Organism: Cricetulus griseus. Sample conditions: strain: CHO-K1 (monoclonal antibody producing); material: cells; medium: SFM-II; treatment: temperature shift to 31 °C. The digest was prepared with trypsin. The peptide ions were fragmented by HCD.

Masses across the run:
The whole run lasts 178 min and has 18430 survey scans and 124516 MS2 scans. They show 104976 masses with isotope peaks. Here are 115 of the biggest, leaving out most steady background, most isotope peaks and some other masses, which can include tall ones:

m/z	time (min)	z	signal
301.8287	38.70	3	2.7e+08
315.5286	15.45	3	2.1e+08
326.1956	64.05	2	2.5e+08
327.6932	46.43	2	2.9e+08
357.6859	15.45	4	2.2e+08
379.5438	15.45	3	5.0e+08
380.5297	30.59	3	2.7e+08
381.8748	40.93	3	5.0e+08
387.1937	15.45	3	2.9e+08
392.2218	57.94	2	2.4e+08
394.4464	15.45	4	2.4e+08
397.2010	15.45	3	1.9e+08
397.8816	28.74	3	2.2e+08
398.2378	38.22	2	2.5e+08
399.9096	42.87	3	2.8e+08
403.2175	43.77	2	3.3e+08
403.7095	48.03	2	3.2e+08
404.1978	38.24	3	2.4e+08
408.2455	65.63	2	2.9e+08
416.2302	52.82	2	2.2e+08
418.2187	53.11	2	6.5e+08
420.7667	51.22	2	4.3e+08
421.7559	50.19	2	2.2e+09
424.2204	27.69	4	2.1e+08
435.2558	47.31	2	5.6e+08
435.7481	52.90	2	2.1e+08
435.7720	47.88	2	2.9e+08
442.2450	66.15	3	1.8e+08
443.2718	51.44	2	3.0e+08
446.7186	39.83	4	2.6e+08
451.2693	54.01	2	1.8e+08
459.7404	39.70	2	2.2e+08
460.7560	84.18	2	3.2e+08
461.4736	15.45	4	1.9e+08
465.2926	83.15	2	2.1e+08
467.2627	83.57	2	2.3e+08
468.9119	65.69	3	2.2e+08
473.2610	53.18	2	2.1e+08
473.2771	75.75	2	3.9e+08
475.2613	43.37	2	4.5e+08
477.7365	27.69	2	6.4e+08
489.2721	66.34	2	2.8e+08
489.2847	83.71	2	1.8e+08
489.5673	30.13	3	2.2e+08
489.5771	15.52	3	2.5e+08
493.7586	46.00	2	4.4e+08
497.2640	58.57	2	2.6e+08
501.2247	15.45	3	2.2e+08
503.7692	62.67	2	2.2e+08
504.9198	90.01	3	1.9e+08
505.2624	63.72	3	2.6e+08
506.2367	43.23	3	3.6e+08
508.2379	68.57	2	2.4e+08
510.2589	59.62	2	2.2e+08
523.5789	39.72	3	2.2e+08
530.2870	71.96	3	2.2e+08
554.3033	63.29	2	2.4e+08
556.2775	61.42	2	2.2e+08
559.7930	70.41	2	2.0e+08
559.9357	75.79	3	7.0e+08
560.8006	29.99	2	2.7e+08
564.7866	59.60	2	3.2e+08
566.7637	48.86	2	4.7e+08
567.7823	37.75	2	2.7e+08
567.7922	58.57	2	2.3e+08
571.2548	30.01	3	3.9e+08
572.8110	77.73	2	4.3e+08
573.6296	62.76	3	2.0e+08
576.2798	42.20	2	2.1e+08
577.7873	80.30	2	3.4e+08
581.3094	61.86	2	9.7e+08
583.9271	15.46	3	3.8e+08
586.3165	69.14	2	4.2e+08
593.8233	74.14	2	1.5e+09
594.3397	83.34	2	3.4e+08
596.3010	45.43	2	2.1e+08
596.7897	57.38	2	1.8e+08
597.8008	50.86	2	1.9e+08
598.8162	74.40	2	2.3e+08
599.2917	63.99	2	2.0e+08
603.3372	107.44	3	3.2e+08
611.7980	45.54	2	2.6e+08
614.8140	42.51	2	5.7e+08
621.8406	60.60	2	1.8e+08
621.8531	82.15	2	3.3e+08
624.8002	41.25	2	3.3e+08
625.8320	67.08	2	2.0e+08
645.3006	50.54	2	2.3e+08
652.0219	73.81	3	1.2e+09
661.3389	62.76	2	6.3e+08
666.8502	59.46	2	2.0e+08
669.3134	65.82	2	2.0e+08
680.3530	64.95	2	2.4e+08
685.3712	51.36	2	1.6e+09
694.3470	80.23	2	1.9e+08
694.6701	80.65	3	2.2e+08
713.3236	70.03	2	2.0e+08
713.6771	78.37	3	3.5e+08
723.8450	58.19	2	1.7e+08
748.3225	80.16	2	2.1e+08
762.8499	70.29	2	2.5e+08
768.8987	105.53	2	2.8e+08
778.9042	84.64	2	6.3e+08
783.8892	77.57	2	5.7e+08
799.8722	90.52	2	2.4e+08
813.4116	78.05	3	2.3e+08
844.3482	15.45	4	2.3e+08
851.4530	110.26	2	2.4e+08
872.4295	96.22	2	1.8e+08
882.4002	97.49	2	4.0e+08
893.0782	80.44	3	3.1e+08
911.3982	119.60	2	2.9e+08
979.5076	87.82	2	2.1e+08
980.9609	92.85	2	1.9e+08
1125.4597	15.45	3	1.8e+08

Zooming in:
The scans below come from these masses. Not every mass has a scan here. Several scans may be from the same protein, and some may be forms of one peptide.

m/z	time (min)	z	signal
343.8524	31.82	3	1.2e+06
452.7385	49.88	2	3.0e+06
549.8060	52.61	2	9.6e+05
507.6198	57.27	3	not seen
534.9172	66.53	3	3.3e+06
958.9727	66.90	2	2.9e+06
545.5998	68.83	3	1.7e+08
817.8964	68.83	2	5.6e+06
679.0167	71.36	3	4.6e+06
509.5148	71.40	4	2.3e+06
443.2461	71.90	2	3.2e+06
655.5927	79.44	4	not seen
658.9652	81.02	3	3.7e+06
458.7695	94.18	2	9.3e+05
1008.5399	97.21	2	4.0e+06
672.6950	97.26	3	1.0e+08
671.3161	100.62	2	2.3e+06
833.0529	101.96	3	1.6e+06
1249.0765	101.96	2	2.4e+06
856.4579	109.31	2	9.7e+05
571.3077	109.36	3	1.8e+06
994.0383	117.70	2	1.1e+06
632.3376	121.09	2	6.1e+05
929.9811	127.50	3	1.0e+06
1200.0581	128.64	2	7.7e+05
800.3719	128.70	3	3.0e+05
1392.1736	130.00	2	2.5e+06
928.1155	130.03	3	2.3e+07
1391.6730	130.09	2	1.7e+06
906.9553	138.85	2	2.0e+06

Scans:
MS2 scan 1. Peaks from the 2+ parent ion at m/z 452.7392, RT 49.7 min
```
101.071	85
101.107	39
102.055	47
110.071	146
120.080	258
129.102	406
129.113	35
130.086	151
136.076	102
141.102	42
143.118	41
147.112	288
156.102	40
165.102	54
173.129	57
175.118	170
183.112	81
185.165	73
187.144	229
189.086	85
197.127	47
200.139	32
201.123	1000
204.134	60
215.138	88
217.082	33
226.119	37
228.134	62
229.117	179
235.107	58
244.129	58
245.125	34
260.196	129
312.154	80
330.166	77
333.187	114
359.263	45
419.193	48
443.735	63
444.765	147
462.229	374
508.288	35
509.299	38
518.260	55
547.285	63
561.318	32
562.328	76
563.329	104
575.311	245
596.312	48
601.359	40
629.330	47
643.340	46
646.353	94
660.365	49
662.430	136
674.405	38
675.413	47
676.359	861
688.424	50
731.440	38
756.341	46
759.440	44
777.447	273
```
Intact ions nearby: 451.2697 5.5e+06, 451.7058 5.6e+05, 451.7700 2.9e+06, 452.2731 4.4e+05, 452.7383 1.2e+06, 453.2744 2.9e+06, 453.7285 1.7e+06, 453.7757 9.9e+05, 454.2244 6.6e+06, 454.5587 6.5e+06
Interpreted peaks:
175.118 → y1
333.187 → y3
462.229 → y4
575.311 → y5
676.359 → y6
229.117 → b2
330.166 → b3
245.125 → y2-NH3
312.154 → b3-H2O
201.123 → a2
443.735 → precursor-H2O++
187.144 → internal IT-CO
197.127 → internal IT-H2O
215.138 → internal IT
102.055 → Imm-E
129.113 → Imm-R
Best match: DITLEASR - 0.99

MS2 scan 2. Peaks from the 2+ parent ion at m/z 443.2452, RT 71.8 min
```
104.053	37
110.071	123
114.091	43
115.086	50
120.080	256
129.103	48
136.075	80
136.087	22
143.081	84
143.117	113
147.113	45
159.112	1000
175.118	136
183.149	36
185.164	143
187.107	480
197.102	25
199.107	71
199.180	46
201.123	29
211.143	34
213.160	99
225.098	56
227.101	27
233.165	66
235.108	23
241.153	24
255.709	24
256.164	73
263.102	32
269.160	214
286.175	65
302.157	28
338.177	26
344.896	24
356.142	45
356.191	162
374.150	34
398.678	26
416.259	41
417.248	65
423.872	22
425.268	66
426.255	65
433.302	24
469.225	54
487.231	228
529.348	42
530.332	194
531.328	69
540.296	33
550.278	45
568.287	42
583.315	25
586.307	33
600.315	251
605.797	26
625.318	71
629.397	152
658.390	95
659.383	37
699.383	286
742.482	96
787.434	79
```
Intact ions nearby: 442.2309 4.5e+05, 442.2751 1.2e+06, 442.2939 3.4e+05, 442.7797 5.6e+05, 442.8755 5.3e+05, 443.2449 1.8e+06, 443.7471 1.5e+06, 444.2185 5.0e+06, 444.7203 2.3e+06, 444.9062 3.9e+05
Interpreted peaks:
269.160 → y2
356.191 → y3
487.231 → y4
600.315 → y5
699.383 → y6
187.107 → b2
286.175 → b3
114.091 → y1-H2O
338.177 → y3-H2O
469.225 → y4-H2O
159.112 → a2
185.164 → internal VL-CO
197.102 → internal SH-CO
213.160 → internal VL
225.098 → internal SH
104.053 → Imm-M
110.071 → Imm-H
Best match: SVVLMSHL - 0.99

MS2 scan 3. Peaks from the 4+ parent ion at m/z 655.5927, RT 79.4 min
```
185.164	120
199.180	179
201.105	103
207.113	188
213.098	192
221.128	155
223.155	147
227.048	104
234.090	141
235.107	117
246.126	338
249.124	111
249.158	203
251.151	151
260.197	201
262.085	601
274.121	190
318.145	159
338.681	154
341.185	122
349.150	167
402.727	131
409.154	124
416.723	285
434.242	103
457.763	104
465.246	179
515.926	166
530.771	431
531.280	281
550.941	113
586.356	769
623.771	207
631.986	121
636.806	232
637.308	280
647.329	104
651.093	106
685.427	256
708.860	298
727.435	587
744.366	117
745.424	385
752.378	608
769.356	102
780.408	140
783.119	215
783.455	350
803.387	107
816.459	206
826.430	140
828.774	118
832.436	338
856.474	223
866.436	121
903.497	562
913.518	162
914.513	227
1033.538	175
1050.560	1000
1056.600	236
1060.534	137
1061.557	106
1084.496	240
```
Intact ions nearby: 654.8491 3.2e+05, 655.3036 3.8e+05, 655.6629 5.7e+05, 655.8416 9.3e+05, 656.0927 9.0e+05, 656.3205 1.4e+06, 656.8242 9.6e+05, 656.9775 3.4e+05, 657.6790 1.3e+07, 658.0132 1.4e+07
Interpreted peaks:
260.197 → y2
727.435 → y7
856.474 → y8
1056.600 → y10
780.408 → y14++
251.151 → b2
338.681 → b6++
832.436 → b8
416.723 → b8++
465.246 → b9++
1060.534 → b10
530.771 → b10++
636.806 → b12++
550.941 → b15+++
223.155 → a2
651.093 → precursor-H2O++++
637.308 → b12++ isotope
Best match: HLGRPDGVPMPDKYSLEPVAAELK - 0.90

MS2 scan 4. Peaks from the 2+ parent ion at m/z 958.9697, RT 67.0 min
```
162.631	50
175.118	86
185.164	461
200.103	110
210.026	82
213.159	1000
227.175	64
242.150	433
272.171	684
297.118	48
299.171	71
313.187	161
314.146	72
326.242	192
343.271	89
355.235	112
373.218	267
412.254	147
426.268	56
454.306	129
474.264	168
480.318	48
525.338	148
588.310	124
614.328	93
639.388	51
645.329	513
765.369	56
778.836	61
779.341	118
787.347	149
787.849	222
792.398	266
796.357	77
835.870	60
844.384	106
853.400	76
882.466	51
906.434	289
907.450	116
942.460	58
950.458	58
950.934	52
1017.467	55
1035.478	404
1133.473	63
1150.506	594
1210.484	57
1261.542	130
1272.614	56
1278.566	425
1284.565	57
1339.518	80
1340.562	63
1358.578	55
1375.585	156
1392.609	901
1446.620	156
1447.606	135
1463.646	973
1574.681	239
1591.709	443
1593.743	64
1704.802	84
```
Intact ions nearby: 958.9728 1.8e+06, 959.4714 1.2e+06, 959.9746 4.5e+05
Interpreted peaks:
175.118 → y1
272.171 → y2
373.218 → y3
474.264 → y4
588.310 → y5
645.329 → y6
792.398 → y7
906.434 → y8
1035.478 → y9
1150.506 → y10
1278.566 → y11
1392.609 → y12
1463.646 → y13
1591.709 → y14
796.357 → y14++
1704.802 → y15
213.159 → b2
326.242 → b3
454.306 → b4
525.338 → b5
882.466 → b8
1272.614 → b11
1017.467 → y9-H2O
1133.473 → y10-NH3
1261.542 → y11-NH3
1375.585 → y12-NH3
1446.620 → y13-NH3
1574.681 → y14-NH3
787.347 → y14-H2O++
787.849 → y14-NH3++
844.384 → y15-NH3++
185.164 → a2
950.458 → precursor-NH3++
200.103 → internal QA
227.175 → internal LI
242.150 → internal IQ
313.187 → internal IQA
314.146 → internal QAN
355.235 → internal LIQ
426.268 → internal LIQA
Best match: VLIQANQDENFGNTTPR - 0.99

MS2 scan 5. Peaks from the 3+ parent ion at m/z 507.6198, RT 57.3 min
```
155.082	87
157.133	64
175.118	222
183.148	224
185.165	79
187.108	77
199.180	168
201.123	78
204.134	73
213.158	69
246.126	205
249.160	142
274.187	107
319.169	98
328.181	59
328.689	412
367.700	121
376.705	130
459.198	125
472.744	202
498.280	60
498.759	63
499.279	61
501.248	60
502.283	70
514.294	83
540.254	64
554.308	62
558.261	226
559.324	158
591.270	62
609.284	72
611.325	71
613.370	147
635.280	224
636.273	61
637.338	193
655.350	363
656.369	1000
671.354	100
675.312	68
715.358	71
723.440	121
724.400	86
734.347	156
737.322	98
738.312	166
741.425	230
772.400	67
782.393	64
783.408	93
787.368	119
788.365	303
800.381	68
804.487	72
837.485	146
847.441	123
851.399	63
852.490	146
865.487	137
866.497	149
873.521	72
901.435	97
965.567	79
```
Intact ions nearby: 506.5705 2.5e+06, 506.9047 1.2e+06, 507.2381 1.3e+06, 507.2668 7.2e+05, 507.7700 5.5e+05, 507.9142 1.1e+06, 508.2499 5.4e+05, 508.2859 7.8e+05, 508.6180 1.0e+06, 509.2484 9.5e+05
Interpreted peaks:
175.118 → y1
274.187 → y2
559.324 → y5
656.369 → y6
328.689 → y6++
866.497 → y8
554.308 → b6
655.350 → b7
328.181 → b7++
376.705 → b8++
865.487 → b9
637.338 → b7-H2O
319.169 → b7-H2O++
367.700 → b8-H2O++
Best match: RPGSVGTPLPGVEVR - 0.99

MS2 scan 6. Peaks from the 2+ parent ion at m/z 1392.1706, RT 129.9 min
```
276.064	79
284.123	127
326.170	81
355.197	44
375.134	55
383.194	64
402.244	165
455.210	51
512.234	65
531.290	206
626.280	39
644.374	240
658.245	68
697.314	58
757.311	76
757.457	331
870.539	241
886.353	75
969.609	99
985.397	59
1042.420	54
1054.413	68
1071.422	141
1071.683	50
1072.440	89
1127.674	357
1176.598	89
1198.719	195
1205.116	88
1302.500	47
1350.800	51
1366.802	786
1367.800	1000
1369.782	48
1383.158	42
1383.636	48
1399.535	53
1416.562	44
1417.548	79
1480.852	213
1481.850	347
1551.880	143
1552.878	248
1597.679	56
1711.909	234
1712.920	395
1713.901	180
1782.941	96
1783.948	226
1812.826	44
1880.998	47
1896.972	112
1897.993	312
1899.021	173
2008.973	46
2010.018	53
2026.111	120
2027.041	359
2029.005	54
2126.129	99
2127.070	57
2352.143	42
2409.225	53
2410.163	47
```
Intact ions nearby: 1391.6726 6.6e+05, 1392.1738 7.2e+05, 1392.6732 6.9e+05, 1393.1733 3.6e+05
Interpreted peaks:
402.244 → y3
531.290 → y4
644.374 → y5
757.457 → y6
870.539 → y7
969.609 → y8
1127.674 → y10
1198.719 → y11
1366.802 → y13
1481.850 → y14
1552.878 → y15
1712.920 → y16
1783.948 → y17
1897.993 → y18
2027.041 → y19
2126.129 → y20
2352.143 → y22
1176.598 → y22++
2409.225 → y23
1205.116 → y23++
276.064 → b2
375.134 → b3
658.245 → b6
757.311 → b7
886.353 → b8
1071.422 → b10
1302.500 → b12
1417.548 → b13
2008.973 → y19-H2O
2010.018 → y19-NH3
1054.413 → b10-NH3
1399.535 → b13-H2O
1383.158 → precursor-H2O++
1383.636 → precursor-NH3++
284.123 → internal GPE
326.170 → internal PEV
383.194 → internal VGPE
1367.800 → y13 isotope
Best match: DC[Carbamidomethyl]VGPEVENAC[Carbamidomethyl]AN[Deamidated]PAAGTVILLENLR - 0.55 / DC[Carbamidomethyl]VGPEVEN[Deamidated]AC[Carbamidomethyl]ANPAAGTVILLENLR - 0.40
Same sequence; the site is what is uncertain.

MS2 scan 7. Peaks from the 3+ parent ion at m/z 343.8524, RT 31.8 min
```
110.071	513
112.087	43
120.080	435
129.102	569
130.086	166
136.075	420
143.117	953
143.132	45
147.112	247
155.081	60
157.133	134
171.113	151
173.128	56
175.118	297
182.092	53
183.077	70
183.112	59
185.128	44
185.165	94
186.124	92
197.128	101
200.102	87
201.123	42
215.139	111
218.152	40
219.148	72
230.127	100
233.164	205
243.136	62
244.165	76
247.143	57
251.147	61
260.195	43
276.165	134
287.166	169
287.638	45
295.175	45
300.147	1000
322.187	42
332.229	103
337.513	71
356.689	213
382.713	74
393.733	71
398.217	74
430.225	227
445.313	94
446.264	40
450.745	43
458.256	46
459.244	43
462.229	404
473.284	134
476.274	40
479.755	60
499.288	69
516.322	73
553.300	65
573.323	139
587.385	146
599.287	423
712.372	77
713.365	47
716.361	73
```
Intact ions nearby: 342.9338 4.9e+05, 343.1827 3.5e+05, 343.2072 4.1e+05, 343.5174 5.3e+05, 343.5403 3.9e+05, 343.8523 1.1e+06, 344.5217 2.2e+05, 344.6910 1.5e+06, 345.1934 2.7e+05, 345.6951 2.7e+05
Interpreted peaks:
175.118 → y1
276.165 → y2
462.229 → y4
599.287 → y5
300.147 → y5++
712.372 → y6
356.689 → y6++
430.225 → y7++
479.755 → y8++
171.113 → b2
143.117 → a2
219.148 → internal VF-CO
247.143 → internal VF
251.147 → internal LH
398.217 → internal FLH
110.071 → Imm-H
112.087 → Imm-R-NH3
120.080 → Imm-F
Best match: AVFLHGETR - 0.99

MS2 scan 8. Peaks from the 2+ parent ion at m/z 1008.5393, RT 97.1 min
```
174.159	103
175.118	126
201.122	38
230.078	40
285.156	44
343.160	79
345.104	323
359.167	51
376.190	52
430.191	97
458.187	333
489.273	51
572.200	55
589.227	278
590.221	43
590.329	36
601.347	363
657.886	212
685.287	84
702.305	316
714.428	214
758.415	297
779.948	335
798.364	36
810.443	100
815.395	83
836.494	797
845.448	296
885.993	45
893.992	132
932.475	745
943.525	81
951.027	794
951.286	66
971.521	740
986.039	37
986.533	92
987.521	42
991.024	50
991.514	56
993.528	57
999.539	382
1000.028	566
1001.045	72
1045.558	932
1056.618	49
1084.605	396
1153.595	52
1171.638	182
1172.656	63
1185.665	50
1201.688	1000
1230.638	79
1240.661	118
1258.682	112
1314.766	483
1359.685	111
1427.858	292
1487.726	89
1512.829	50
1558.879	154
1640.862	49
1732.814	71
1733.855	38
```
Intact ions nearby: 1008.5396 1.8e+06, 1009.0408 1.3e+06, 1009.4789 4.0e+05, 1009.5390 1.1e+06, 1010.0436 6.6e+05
Interpreted peaks:
175.118 → y1
376.190 → y3
489.273 → y4
590.329 → y5
1201.688 → y11
601.347 → y11++
1314.766 → y12
657.886 → y12++
1427.858 → y13
714.428 → y13++
1558.879 → y14
779.948 → y14++
836.494 → y15++
893.992 → y16++
951.027 → y17++
230.078 → b2
345.104 → b3
458.187 → b4
589.227 → b5
702.305 → b6
815.395 → b7
1640.862 → b15
359.167 → y3-NH3
572.200 → b5-NH3
685.287 → b6-NH3
798.364 → b7-NH3
430.191 → a4
999.539 → precursor-H2O++
1000.028 → precursor-NH3++
201.122 → internal VT
343.160 → internal NDI
Best match: DNDIMLIKLASP[Oxidation]VTLNSR - 0.99

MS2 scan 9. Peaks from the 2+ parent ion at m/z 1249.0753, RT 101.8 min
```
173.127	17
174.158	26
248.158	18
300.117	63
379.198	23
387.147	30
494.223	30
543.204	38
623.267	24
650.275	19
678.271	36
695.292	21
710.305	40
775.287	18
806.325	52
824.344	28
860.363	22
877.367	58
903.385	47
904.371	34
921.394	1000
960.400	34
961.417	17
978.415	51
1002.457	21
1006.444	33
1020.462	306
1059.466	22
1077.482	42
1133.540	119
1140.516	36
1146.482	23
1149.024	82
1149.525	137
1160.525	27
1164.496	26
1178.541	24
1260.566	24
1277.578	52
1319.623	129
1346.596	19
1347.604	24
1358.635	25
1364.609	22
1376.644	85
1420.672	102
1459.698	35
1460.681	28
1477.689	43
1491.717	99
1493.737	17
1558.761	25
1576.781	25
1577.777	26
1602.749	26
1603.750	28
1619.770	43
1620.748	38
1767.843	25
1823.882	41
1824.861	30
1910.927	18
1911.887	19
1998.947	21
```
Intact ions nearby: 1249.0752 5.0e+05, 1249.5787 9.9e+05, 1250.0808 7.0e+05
Interpreted peaks:
248.158 → y2
379.198 → y3
494.223 → y4
623.267 → y5
710.305 → y6
824.344 → y7
921.394 → y8
1020.462 → y9
1133.540 → y10
1319.623 → y11
1420.672 → y12
1491.717 → y13
1619.770 → y14
1823.882 → y16
1910.927 → y17
1149.024 → y21++
1006.444 → b10
1077.482 → b11
1178.541 → b12
1364.609 → b13
1477.689 → b14
1576.781 → b15
806.325 → y7-H2O
903.385 → y8-H2O
904.371 → y8-NH3
1002.457 → y9-H2O
1602.749 → y14-NH3
1140.516 → y21-NH3++
860.363 → b9-H2O
1059.466 → b11-H2O
1160.525 → b12-H2O
1346.596 → b13-H2O
1347.604 → b13-NH3
1459.698 → b14-H2O
1460.681 → b14-NH3
1558.761 → b15-H2O
173.127 → a2
300.117 → internal PSD
387.147 → internal PSDS
543.204 → internal PNSED
1149.525 → y21++ isotope
1577.777 → b15 isotope
1603.750 → y14-NH3 isotope
Best match: VTPSDSSGFQATWIVPNSEDMTK - 0.99

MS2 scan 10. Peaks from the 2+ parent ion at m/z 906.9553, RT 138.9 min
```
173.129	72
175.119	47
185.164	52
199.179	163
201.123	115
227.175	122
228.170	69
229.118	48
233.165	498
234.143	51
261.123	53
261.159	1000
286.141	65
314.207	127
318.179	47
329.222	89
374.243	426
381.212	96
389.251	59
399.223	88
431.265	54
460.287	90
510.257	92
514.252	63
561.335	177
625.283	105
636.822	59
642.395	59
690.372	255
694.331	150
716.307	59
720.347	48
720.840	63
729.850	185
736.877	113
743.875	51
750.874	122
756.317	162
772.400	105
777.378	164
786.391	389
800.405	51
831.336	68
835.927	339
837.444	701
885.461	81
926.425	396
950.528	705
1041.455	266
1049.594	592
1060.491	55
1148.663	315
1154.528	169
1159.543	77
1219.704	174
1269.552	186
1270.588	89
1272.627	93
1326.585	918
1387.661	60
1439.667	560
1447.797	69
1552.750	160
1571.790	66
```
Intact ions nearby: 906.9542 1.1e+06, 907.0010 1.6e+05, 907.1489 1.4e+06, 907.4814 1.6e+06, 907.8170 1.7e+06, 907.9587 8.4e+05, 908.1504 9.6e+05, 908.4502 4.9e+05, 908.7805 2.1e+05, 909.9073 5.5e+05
Interpreted peaks:
234.143 → y2
381.212 → y3
510.257 → y4
625.283 → y5
756.317 → y6
926.425 → y8
1041.455 → y9
1154.528 → y10
1269.552 → y11
1326.585 → y12
1439.667 → y13
720.347 → y13++
1552.750 → y14
261.159 → b2
374.243 → b3
233.165 → a2
199.179 → internal LI-CO
201.123 → internal DL-CO
227.175 → internal LI
229.118 → internal DL
286.141 → internal LGD
399.223 → internal ILGD
Best match: FLILGDLDGLMDEFSK - 0.99
Looks chimeric with: VKEDEDDKTVLDLAVVLFETATLR (3+), giving y1 175.119, b2 228.170, y3 389.251, y4 460.287, y5 561.335, y6 690.372, b6 716.307, b7 831.336, y7 837.444, y8 950.528, y9 1049.594, y10 1148.663, b10 1159.543, y11 1219.704, b11 1272.627, b12 1387.661

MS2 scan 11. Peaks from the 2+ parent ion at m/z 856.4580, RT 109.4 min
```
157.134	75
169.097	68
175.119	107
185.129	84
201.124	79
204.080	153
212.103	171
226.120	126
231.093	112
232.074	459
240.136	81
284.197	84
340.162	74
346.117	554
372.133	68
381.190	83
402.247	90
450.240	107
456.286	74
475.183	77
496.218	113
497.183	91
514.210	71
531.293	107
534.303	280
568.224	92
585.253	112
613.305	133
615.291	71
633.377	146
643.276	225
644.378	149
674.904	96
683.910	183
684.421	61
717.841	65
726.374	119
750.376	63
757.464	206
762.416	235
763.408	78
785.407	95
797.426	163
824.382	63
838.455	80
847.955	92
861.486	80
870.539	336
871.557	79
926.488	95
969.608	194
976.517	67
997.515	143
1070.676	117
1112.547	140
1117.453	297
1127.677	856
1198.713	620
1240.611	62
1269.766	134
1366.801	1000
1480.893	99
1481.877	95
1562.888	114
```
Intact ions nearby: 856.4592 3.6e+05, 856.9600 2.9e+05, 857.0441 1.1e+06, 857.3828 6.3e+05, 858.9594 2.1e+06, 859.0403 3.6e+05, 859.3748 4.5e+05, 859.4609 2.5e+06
Interpreted peaks:
175.119 → y1
402.247 → y3
531.293 → y4
644.378 → y5
757.464 → y6
870.539 → y7
969.608 → y8
1070.676 → y9
1127.677 → y10
1198.713 → y11
1269.766 → y12
1366.801 → y13
683.910 → y13++
232.074 → b2
346.117 → b3
514.210 → b5
585.253 → b6
674.904 → y13-H2O++
497.183 → b5-NH3
568.224 → b6-NH3
824.382 → b9-H2O
204.080 → a2
847.955 → precursor-NH3++
169.097 → internal PA
201.124 → internal TV
212.103 → internal NP
240.136 → internal PAA
Best match: C[Carbamidomethyl]ANPAAGTVILLENLR - 0.99

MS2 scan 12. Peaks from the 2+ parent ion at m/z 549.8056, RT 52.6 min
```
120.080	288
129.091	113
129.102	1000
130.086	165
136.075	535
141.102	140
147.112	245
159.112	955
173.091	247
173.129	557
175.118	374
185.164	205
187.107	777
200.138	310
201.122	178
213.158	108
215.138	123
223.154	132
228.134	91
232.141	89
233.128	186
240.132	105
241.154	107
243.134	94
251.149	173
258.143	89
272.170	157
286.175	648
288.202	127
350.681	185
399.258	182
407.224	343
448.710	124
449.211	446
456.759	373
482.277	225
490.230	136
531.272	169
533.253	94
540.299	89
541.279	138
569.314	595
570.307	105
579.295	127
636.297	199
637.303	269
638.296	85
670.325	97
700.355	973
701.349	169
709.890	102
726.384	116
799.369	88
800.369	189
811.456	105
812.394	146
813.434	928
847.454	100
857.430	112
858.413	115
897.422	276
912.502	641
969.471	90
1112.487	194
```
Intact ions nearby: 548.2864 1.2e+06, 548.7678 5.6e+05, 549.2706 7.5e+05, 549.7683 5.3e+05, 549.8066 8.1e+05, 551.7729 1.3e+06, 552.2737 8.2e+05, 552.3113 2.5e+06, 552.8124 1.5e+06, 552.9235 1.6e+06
Relative to scan 2, the neutral mass is about 213.12 Da heavier. Shared peaks include that scan's b2 and b3. Shifted by that mass: that scan's y2 to 482.277 (y4 here), y3 to 569.314 (y5 here), y4 to 700.355 (y6 here), y5 to 813.434 (y7 here), y6 to 912.502 (y8 here).
Interpreted peaks:
175.118 → y1
232.141 → y2
482.277 → y4
569.314 → y5
700.355 → y6
350.681 → y6++
813.434 → y7
407.224 → y7++
912.502 → y8
456.759 → y8++
187.107 → b2
286.175 → b3
399.258 → b4
159.112 → a2
185.164 → internal VL-CO
213.158 → internal VL
223.154 → internal HL-CO
251.149 → internal HL
Best match: SVVLMSHLGR - 0.99

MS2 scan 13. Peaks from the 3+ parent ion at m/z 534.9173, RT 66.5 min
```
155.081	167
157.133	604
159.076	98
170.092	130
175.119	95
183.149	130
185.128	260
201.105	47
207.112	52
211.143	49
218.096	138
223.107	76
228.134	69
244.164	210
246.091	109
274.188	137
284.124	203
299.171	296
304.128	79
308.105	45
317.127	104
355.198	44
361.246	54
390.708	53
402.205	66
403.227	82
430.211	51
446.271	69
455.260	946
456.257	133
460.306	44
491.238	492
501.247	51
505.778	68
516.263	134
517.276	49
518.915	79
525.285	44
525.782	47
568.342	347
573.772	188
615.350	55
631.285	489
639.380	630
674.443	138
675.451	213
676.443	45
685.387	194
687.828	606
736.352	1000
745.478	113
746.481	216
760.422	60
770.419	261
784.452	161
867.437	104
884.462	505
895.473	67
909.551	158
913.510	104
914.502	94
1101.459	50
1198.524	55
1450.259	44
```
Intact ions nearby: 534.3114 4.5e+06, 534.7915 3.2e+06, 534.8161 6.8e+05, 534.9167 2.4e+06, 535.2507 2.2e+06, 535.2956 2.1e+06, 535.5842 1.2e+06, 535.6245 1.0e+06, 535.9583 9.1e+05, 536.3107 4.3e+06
Interpreted peaks:
175.119 → y1
274.188 → y2
403.227 → y3
402.205 → y6++
516.263 → y8++
573.772 → y9++
631.285 → y10++
687.828 → y11++
736.352 → y12++
491.238 → y12+++
201.105 → a2
Best match: MPLDDLDREDEVR - 0.99
Looks chimeric with: ALNMAIPGGPK (2+), giving b2 185.128, y2 244.164, b3 299.171, b4 430.211, y5 455.260, b5 501.247, y6 568.342, y7 639.380, y8 770.419, y9 884.462

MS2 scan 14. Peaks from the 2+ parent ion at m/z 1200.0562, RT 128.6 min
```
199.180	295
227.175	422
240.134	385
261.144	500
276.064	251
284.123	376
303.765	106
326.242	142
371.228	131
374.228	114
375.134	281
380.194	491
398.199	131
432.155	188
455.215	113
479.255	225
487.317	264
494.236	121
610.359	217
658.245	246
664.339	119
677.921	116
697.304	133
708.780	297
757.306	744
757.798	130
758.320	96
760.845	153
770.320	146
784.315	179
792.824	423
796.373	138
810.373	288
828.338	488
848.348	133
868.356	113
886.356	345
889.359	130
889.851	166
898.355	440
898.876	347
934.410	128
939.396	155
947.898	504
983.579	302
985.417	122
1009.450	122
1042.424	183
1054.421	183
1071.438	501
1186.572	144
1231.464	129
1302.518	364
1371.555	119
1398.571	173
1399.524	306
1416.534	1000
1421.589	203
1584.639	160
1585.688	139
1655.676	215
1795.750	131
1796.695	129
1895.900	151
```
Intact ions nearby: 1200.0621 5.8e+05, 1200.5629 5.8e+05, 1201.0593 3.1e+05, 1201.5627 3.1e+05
Interpreted peaks:
261.144 → y2
374.228 → y3
487.317 → y4
983.579 → y10
276.064 → b2
375.134 → b3
432.155 → b4
658.245 → b6
757.306 → b7
886.356 → b8
1071.438 → b10
1231.464 → b11
1302.518 → b12
1416.534 → b13
1584.639 → b15
1655.676 → b16
868.356 → b8-H2O
1054.421 → b10-NH3
1399.524 → b13-NH3
1795.750 → b18-H2O
1796.695 → b18-NH3
199.180 → internal IL-CO
227.175 → internal IL
240.134 → internal PAA
284.123 → internal GPE
326.242 → internal VIL
371.228 → internal GTVI
455.215 → internal PEVE
Best match: DC[Carbamidomethyl]VGPEVENAC[Carbamidomethyl]ANPAAGTVILLE - 0.99

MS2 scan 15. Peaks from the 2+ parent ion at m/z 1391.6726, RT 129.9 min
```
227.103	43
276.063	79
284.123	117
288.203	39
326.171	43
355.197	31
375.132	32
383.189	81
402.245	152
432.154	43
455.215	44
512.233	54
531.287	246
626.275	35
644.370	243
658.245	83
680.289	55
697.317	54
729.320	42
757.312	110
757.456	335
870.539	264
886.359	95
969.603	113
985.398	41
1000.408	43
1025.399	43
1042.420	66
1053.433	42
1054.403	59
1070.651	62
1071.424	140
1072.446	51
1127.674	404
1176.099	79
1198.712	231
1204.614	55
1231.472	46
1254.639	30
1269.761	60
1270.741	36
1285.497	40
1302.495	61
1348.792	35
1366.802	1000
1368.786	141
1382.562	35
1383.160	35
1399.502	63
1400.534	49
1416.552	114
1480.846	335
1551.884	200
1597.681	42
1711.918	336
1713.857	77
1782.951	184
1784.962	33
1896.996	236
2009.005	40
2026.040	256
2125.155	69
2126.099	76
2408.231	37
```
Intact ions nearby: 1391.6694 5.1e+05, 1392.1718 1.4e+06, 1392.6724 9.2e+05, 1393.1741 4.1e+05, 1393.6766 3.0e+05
Relative to scan 14, the neutral mass is about 383.23 Da heavier. The peaks in common include that scan's b3, b4, b6, b7, b8, b11, b12 and b13. Shifted by that mass: scan 14's y2 to 644.370 (y5 here), y3 to 757.456 (y6 here), y4 to 870.539 (y7 here), y10 to 1366.802 (y13 here).
Interpreted peaks:
288.203 → y2
402.245 → y3
531.287 → y4
644.370 → y5
757.456 → y6
870.539 → y7
969.603 → y8
1070.651 → y9
1127.674 → y10
1198.712 → y11
1269.761 → y12
1366.802 → y13
1480.846 → y14
1551.884 → y15
1711.918 → y16
1782.951 → y17
1896.996 → y18
2026.040 → y19
1176.099 → y22++
2408.231 → y23
1204.614 → y23++
276.063 → b2
375.132 → b3
432.154 → b4
658.245 → b6
757.312 → b7
886.359 → b8
1000.408 → b9
1231.472 → b11
1302.495 → b12
1416.552 → b13
1348.792 → y13-H2O
2009.005 → y19-NH3
1053.433 → b10-H2O
1054.403 → b10-NH3
729.320 → a7
1383.160 → precursor-NH3++
227.103 → internal PE
284.123 → internal GPE
326.171 → internal PEV
383.189 → internal VGPE
455.215 → internal PEVE
Best match: DC[Carbamidomethyl]VGPEVENAC[Carbamidomethyl]ANPAAGTVILLENLR - 0.99

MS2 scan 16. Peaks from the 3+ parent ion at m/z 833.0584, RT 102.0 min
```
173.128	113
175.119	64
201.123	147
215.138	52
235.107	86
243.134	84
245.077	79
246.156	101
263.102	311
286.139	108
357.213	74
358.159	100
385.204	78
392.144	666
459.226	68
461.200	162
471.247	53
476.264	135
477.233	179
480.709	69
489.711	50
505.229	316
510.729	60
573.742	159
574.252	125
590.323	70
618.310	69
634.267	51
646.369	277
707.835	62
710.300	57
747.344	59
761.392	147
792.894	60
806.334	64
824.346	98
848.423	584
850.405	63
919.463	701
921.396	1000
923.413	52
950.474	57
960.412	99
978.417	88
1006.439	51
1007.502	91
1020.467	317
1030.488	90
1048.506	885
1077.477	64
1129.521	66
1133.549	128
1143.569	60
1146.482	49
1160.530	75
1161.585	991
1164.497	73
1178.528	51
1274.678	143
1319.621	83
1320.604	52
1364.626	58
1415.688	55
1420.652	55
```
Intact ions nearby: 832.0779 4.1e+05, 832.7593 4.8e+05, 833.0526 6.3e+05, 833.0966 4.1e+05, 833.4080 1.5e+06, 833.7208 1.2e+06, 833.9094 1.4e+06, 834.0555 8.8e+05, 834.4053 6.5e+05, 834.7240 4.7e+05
The same neutral mass as scan 9, at another charge and at about the same time. Recurring here: scan 9's b13, y6, y7, y8, y9, y10, y11 and y12.
Interpreted peaks:
710.300 → y6
824.346 → y7
921.396 → y8
461.200 → y8++
1020.467 → y9
510.729 → y9++
1133.549 → y10
1319.621 → y11
1420.652 → y12
201.123 → b2
385.204 → b4
1006.439 → b10
1077.477 → b11
1178.528 → b12
1364.626 → b13
806.334 → y7-H2O
1160.530 → b12-H2O
173.128 → a2
357.213 → a4
286.139 → internal TPS
Best match: VTPSDSSGFQATWIVPNSEDMTK - 0.90
Looks chimeric with: FDEILEASDGIMVAR (2+), giving y1 175.119, y2 246.156, b2 263.102, b3 392.144, y4 476.264, b4 505.229, b5 618.310, y6 646.369, y7 761.392, y8 848.423, y9 919.463, y10 1048.506, y11 1161.585, y12 1274.678

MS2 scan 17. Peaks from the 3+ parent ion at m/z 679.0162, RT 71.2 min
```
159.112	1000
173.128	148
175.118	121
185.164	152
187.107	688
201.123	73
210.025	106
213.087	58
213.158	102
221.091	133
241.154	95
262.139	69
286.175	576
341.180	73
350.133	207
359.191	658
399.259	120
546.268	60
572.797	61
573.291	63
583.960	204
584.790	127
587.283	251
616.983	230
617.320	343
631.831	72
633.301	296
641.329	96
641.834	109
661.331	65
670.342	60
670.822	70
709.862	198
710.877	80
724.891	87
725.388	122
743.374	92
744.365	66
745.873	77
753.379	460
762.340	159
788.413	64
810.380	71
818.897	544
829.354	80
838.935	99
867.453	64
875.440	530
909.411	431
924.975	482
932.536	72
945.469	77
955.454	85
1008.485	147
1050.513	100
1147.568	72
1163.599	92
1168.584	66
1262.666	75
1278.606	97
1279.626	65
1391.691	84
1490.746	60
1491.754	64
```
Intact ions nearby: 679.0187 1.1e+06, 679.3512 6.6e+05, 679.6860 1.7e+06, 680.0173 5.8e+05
Against scan 12, the neutral mass is about 936.43 Da heavier. The peaks in common include scan 12's b2, b3 and b4. Shifted by that mass, divided by the ion's charge: that scan's y2 to 1168.584 (y11 here), y6++ to 818.897 (y15++ here), y7++ to 875.440 (y16++ here), y8++ to 924.975 (y17++ here).
Interpreted peaks:
262.139 → y2
359.191 → y3
587.283 → y5
743.374 → y7
955.454 → y9
1168.584 → y11
584.790 → y11++
641.329 → y12++
709.862 → y13++
753.379 → y14++
818.897 → y15++
875.440 → y16++
583.960 → y16+++
924.975 → y17++
616.983 → y17+++
187.107 → b2
286.175 → b3
399.259 → b4
724.891 → b14++
838.935 → b16++
341.180 → y3-H2O
810.380 → y15-NH3++
159.112 → a2
185.164 → internal VL-CO
213.087 → internal PD
213.158 → internal VL
617.320 → y17+++ isotope
641.834 → y12++ isotope
725.388 → b14++ isotope
Best match: SVVLMSHLGRPDGVPMPDK - 0.99

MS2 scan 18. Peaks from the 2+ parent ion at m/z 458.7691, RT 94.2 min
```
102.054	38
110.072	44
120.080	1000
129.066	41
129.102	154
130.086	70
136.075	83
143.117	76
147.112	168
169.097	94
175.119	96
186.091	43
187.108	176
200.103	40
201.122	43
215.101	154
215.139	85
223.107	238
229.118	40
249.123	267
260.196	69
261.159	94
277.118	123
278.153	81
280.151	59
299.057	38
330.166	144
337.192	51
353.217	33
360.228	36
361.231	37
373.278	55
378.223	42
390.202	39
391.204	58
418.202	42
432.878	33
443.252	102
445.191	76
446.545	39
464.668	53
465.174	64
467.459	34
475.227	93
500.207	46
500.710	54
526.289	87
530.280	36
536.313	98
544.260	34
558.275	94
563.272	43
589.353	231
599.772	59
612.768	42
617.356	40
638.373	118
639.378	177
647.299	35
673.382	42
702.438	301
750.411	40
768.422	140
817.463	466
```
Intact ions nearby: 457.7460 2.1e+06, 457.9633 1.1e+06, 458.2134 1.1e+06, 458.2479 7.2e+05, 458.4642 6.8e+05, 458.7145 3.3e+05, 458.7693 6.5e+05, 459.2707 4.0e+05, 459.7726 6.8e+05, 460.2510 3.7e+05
Interpreted peaks:
147.112 → y1
260.196 → y2
373.278 → y3
589.353 → y5
702.438 → y6
817.463 → y7
215.101 → b2
544.260 → b5
129.102 → y1-H2O
130.086 → y1-NH3
187.108 → a2
330.166 → internal DIT
445.191 → internal DITD
Best match: VDITDLIK - 0.99

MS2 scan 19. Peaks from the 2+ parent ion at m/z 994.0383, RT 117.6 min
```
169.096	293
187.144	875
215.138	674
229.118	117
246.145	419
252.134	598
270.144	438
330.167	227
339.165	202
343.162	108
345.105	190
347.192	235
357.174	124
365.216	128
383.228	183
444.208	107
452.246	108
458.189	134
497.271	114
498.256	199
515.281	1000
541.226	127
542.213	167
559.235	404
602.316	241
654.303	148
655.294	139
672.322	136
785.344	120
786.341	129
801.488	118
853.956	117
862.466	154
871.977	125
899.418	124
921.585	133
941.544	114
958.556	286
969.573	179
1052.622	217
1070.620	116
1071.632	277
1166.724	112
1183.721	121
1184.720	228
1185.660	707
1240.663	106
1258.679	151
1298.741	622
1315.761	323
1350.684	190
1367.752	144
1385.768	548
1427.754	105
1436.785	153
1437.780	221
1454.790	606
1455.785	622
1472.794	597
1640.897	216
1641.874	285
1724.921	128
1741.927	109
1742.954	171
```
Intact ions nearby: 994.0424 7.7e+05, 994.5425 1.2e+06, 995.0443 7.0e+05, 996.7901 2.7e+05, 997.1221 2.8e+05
Interpreted peaks:
246.145 → y2
347.192 → y3
958.556 → y9
1071.632 → y10
1184.720 → y11
1315.761 → y12
215.138 → b2
330.167 → b3
444.208 → b4
559.235 → b5
672.322 → b6
1640.897 → b15
1741.927 → b16
229.118 → y2-NH3
941.544 → y9-NH3
1166.724 → y11-H2O
1298.741 → y12-NH3
541.226 → b5-H2O
542.213 → b5-NH3
654.303 → b6-H2O
655.294 → b6-NH3
785.344 → b7-H2O
786.341 → b7-NH3
899.418 → b8-NH3
1724.921 → b16-NH3
862.466 → b16-H2O++
187.144 → a2
343.162 → internal LDN
345.105 → internal DND
458.189 → internal LDND
Best match: TLDNDIMLIKLASP[Oxidation]VTLN - 0.90

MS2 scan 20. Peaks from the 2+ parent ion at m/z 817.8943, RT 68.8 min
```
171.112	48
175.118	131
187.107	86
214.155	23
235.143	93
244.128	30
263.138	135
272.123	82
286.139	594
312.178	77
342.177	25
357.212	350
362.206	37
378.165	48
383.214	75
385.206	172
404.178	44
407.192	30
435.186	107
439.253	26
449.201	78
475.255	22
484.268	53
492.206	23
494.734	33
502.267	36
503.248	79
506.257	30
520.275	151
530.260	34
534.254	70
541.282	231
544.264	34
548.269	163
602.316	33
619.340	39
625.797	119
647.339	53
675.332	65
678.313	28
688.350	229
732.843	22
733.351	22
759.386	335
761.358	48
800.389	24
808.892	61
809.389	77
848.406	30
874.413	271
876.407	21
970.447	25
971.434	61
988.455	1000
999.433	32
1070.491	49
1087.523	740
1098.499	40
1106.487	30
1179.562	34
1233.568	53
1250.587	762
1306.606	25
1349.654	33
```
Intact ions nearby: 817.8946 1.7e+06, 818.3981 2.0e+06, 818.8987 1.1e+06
Interpreted peaks:
175.118 → y1
312.178 → y2
383.214 → y3
541.282 → y5
688.350 → y6
759.386 → y7
874.413 → y8
988.455 → y9
494.734 → y9++
1087.523 → y10
544.264 → y10++
1250.587 → y11
625.797 → y11++
1349.654 → y12
675.332 → y12++
732.843 → y13++
761.358 → y14++
171.112 → b2
286.139 → b3
385.206 → b4
548.269 → b5
647.339 → b6
876.407 → b8
970.447 → y9-H2O
971.434 → y9-NH3
1070.491 → y10-NH3
1233.568 → y11-NH3
530.260 → b5-H2O
357.212 → a4
520.275 → a5
619.340 → a6
848.406 → a8
808.892 → precursor-H2O++
809.389 → precursor-NH3++
235.143 → internal VY-CO
263.138 → internal VY
272.123 → internal GDV
362.206 → internal VYV
378.165 → internal DVY
435.186 → internal GDVY
492.206 → internal YVND
733.351 → y13++ isotope
Best match: LGDVYVNDAFGTAHR - 0.99

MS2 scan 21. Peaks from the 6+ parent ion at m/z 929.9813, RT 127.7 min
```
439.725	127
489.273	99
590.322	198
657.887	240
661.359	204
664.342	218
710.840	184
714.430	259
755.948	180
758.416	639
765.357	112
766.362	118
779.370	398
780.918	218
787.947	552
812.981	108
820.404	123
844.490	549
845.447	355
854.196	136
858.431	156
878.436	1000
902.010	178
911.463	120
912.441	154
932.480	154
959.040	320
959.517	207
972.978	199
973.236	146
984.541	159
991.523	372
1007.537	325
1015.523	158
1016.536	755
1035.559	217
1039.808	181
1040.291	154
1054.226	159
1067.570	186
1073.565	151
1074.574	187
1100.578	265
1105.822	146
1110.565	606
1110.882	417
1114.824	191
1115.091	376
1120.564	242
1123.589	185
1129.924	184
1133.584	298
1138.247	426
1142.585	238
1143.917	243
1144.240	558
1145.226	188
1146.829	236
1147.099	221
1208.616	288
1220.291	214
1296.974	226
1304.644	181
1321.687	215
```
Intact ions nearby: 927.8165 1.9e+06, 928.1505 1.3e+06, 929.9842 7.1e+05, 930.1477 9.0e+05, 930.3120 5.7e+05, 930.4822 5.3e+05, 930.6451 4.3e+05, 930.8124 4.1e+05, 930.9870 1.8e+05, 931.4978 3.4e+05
Interpreted peaks: no assignments
Best match: not identified

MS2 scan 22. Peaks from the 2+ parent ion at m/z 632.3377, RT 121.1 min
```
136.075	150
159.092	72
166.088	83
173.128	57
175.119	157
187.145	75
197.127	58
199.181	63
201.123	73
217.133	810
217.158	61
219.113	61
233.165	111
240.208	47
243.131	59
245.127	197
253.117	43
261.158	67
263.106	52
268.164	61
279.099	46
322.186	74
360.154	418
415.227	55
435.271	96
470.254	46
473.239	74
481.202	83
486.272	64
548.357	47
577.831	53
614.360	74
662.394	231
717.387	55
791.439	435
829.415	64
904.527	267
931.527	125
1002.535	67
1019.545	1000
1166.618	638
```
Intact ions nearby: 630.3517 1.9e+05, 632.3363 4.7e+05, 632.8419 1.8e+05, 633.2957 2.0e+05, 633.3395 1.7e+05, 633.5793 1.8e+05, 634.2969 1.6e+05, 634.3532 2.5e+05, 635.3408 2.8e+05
Interpreted peaks:
175.119 → y1
322.186 → y2
435.271 → y3
548.357 → y4
662.394 → y5
791.439 → y6
904.527 → y7
1019.545 → y8
1166.618 → y9
245.127 → b2
360.154 → b3
473.239 → b4
829.415 → b7
1002.535 → y8-NH3
217.133 → a2
233.165 → internal IF-CO
261.158 → internal IF
Best match: PFDLENIIFR - 0.99

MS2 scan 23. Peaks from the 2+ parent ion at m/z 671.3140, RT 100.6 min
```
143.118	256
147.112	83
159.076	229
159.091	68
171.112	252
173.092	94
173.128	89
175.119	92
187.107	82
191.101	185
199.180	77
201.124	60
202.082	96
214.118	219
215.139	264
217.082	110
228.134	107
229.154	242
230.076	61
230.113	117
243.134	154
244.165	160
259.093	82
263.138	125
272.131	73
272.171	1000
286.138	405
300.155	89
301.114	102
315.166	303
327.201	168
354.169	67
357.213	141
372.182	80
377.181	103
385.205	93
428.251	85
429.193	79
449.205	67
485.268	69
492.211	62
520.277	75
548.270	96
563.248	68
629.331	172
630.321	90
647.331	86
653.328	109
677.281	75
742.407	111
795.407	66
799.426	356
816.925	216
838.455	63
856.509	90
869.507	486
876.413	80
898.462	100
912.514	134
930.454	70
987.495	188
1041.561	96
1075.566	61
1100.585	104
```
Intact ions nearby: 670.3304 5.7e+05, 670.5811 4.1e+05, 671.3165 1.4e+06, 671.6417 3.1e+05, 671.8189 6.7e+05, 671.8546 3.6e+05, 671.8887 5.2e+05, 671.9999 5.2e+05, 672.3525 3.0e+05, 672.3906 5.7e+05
Compared with scan 20, the neutral mass is about 293.16 Da lighter. The peaks in common include scan 20's b2, b3, b4, b5, b6 and b8.
Interpreted peaks:
191.101 → y2
171.112 → b2
286.138 → b3
385.205 → b4
548.270 → b5
647.331 → b6
876.413 → b8
173.092 → y2-H2O
230.113 → y3-H2O
377.181 → y4-H2O
563.248 → y6-H2O
677.281 → y7-H2O
629.331 → b6-H2O
143.118 → a2
357.213 → a4
520.277 → a5
301.114 → internal NDA
Best match: LGDVYVNDAFGTA - 0.99

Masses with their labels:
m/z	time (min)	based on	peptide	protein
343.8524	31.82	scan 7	AVFLHGETR	Rpp30
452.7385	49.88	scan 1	DITLEASR	Serine/threonine-protein phosphatase 2A 55 kDa regulatory subunit B (G3HY75)
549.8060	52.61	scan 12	SVVLMSHLGR	PGK1
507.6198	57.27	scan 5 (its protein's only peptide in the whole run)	RPGSVGTPLPGVEVR	Malonate--CoA ligase ACSF3, mitochondrial (A0A061I8S8) (rests on one peptide)
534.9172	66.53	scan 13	MPLDDLDREDEVR	Nup107
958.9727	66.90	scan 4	VLIQANQDENFGNTTPR	Nup107
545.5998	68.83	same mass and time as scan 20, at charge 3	LGDVYVNDAFGTAHR	PGK1
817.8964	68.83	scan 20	LGDVYVNDAFGTAHR	PGK1
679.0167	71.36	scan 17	SVVLMSHLGRPDGVPMPDK	PGK1
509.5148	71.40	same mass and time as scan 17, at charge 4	SVVLMSHLGRPDGVPMPDK	PGK1
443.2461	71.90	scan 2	SVVLMSHL	PGK1
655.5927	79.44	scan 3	HLGRPDGVPMPDKYSLEPVAAELK	PGK1
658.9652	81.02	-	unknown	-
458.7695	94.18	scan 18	VDITDLIK	Tbc1d8b
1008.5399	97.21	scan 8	DNDIMLIKLASP[Oxidation]VTLNSR	trypsin (G3HL18)
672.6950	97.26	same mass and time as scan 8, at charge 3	DNDIMLIKLASP[Oxidation]VTLNSR	trypsin (G3HL18)
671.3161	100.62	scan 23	LGDVYVNDAFGTA	PGK1
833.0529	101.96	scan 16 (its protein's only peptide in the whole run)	VTPSDSSGFQATWIVPNSEDMTK	Placenta-expressed transcript 1 protein (A0A3L7HSH0) (rests on one peptide)
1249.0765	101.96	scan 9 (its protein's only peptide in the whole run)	VTPSDSSGFQATWIVPNSEDMTK	Placenta-expressed transcript 1 protein (A0A3L7HSH0) (rests on one peptide)
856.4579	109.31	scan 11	C[Carbamidomethyl]ANPAAGTVILLENLR	PGK1
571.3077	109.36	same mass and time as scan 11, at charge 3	C[Carbamidomethyl]ANPAAGTVILLENLR	PGK1
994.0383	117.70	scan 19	TLDNDIMLIKLASP[Oxidation]VTLN	trypsin (G3HL18)
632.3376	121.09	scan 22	PFDLENIIFR	GNA11
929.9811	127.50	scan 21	unknown	-
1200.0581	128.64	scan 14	DC[Carbamidomethyl]VGPEVENAC[Carbamidomethyl]ANPAAGTVILLE	PGK1
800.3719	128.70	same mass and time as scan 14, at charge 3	DC[Carbamidomethyl]VGPEVENAC[Carbamidomethyl]ANPAAGTVILLE	PGK1
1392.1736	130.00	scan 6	DC[Carbamidomethyl]VGPEVENAC[Carbamidomethyl]AN[Deamidated]PAAGTVILLENLR (site uncertain)	PGK1
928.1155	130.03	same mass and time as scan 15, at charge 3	DC[Carbamidomethyl]VGPEVENAC[Carbamidomethyl]ANPAAGTVILLENLR	PGK1
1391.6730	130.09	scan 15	DC[Carbamidomethyl]VGPEVENAC[Carbamidomethyl]ANPAAGTVILLENLR	PGK1
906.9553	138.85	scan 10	FLILGDLDGLMDEFSK	Nup107

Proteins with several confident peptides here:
- Scans 2, 3, 6, 11, 12, 14, 15, 17, 20 and 23: 9 peptides of Phosphoglycerate kinase 1 (PGK1, P50310). These scans cover residues 57-86, 98-123 and 157-171 of its 417 residues.
- Scans 4, 10 and 13: 3 peptides of Nuclear pore complex protein (Nup107, G3GY25). These scans cover residues 32-48, 339-351 and 524-539 of its 931 residues.
- Scans 8 and 19: 2 peptides of trypsin (I79_011403, G3HL18). These scans cover residues 109-128 of its 252 residues.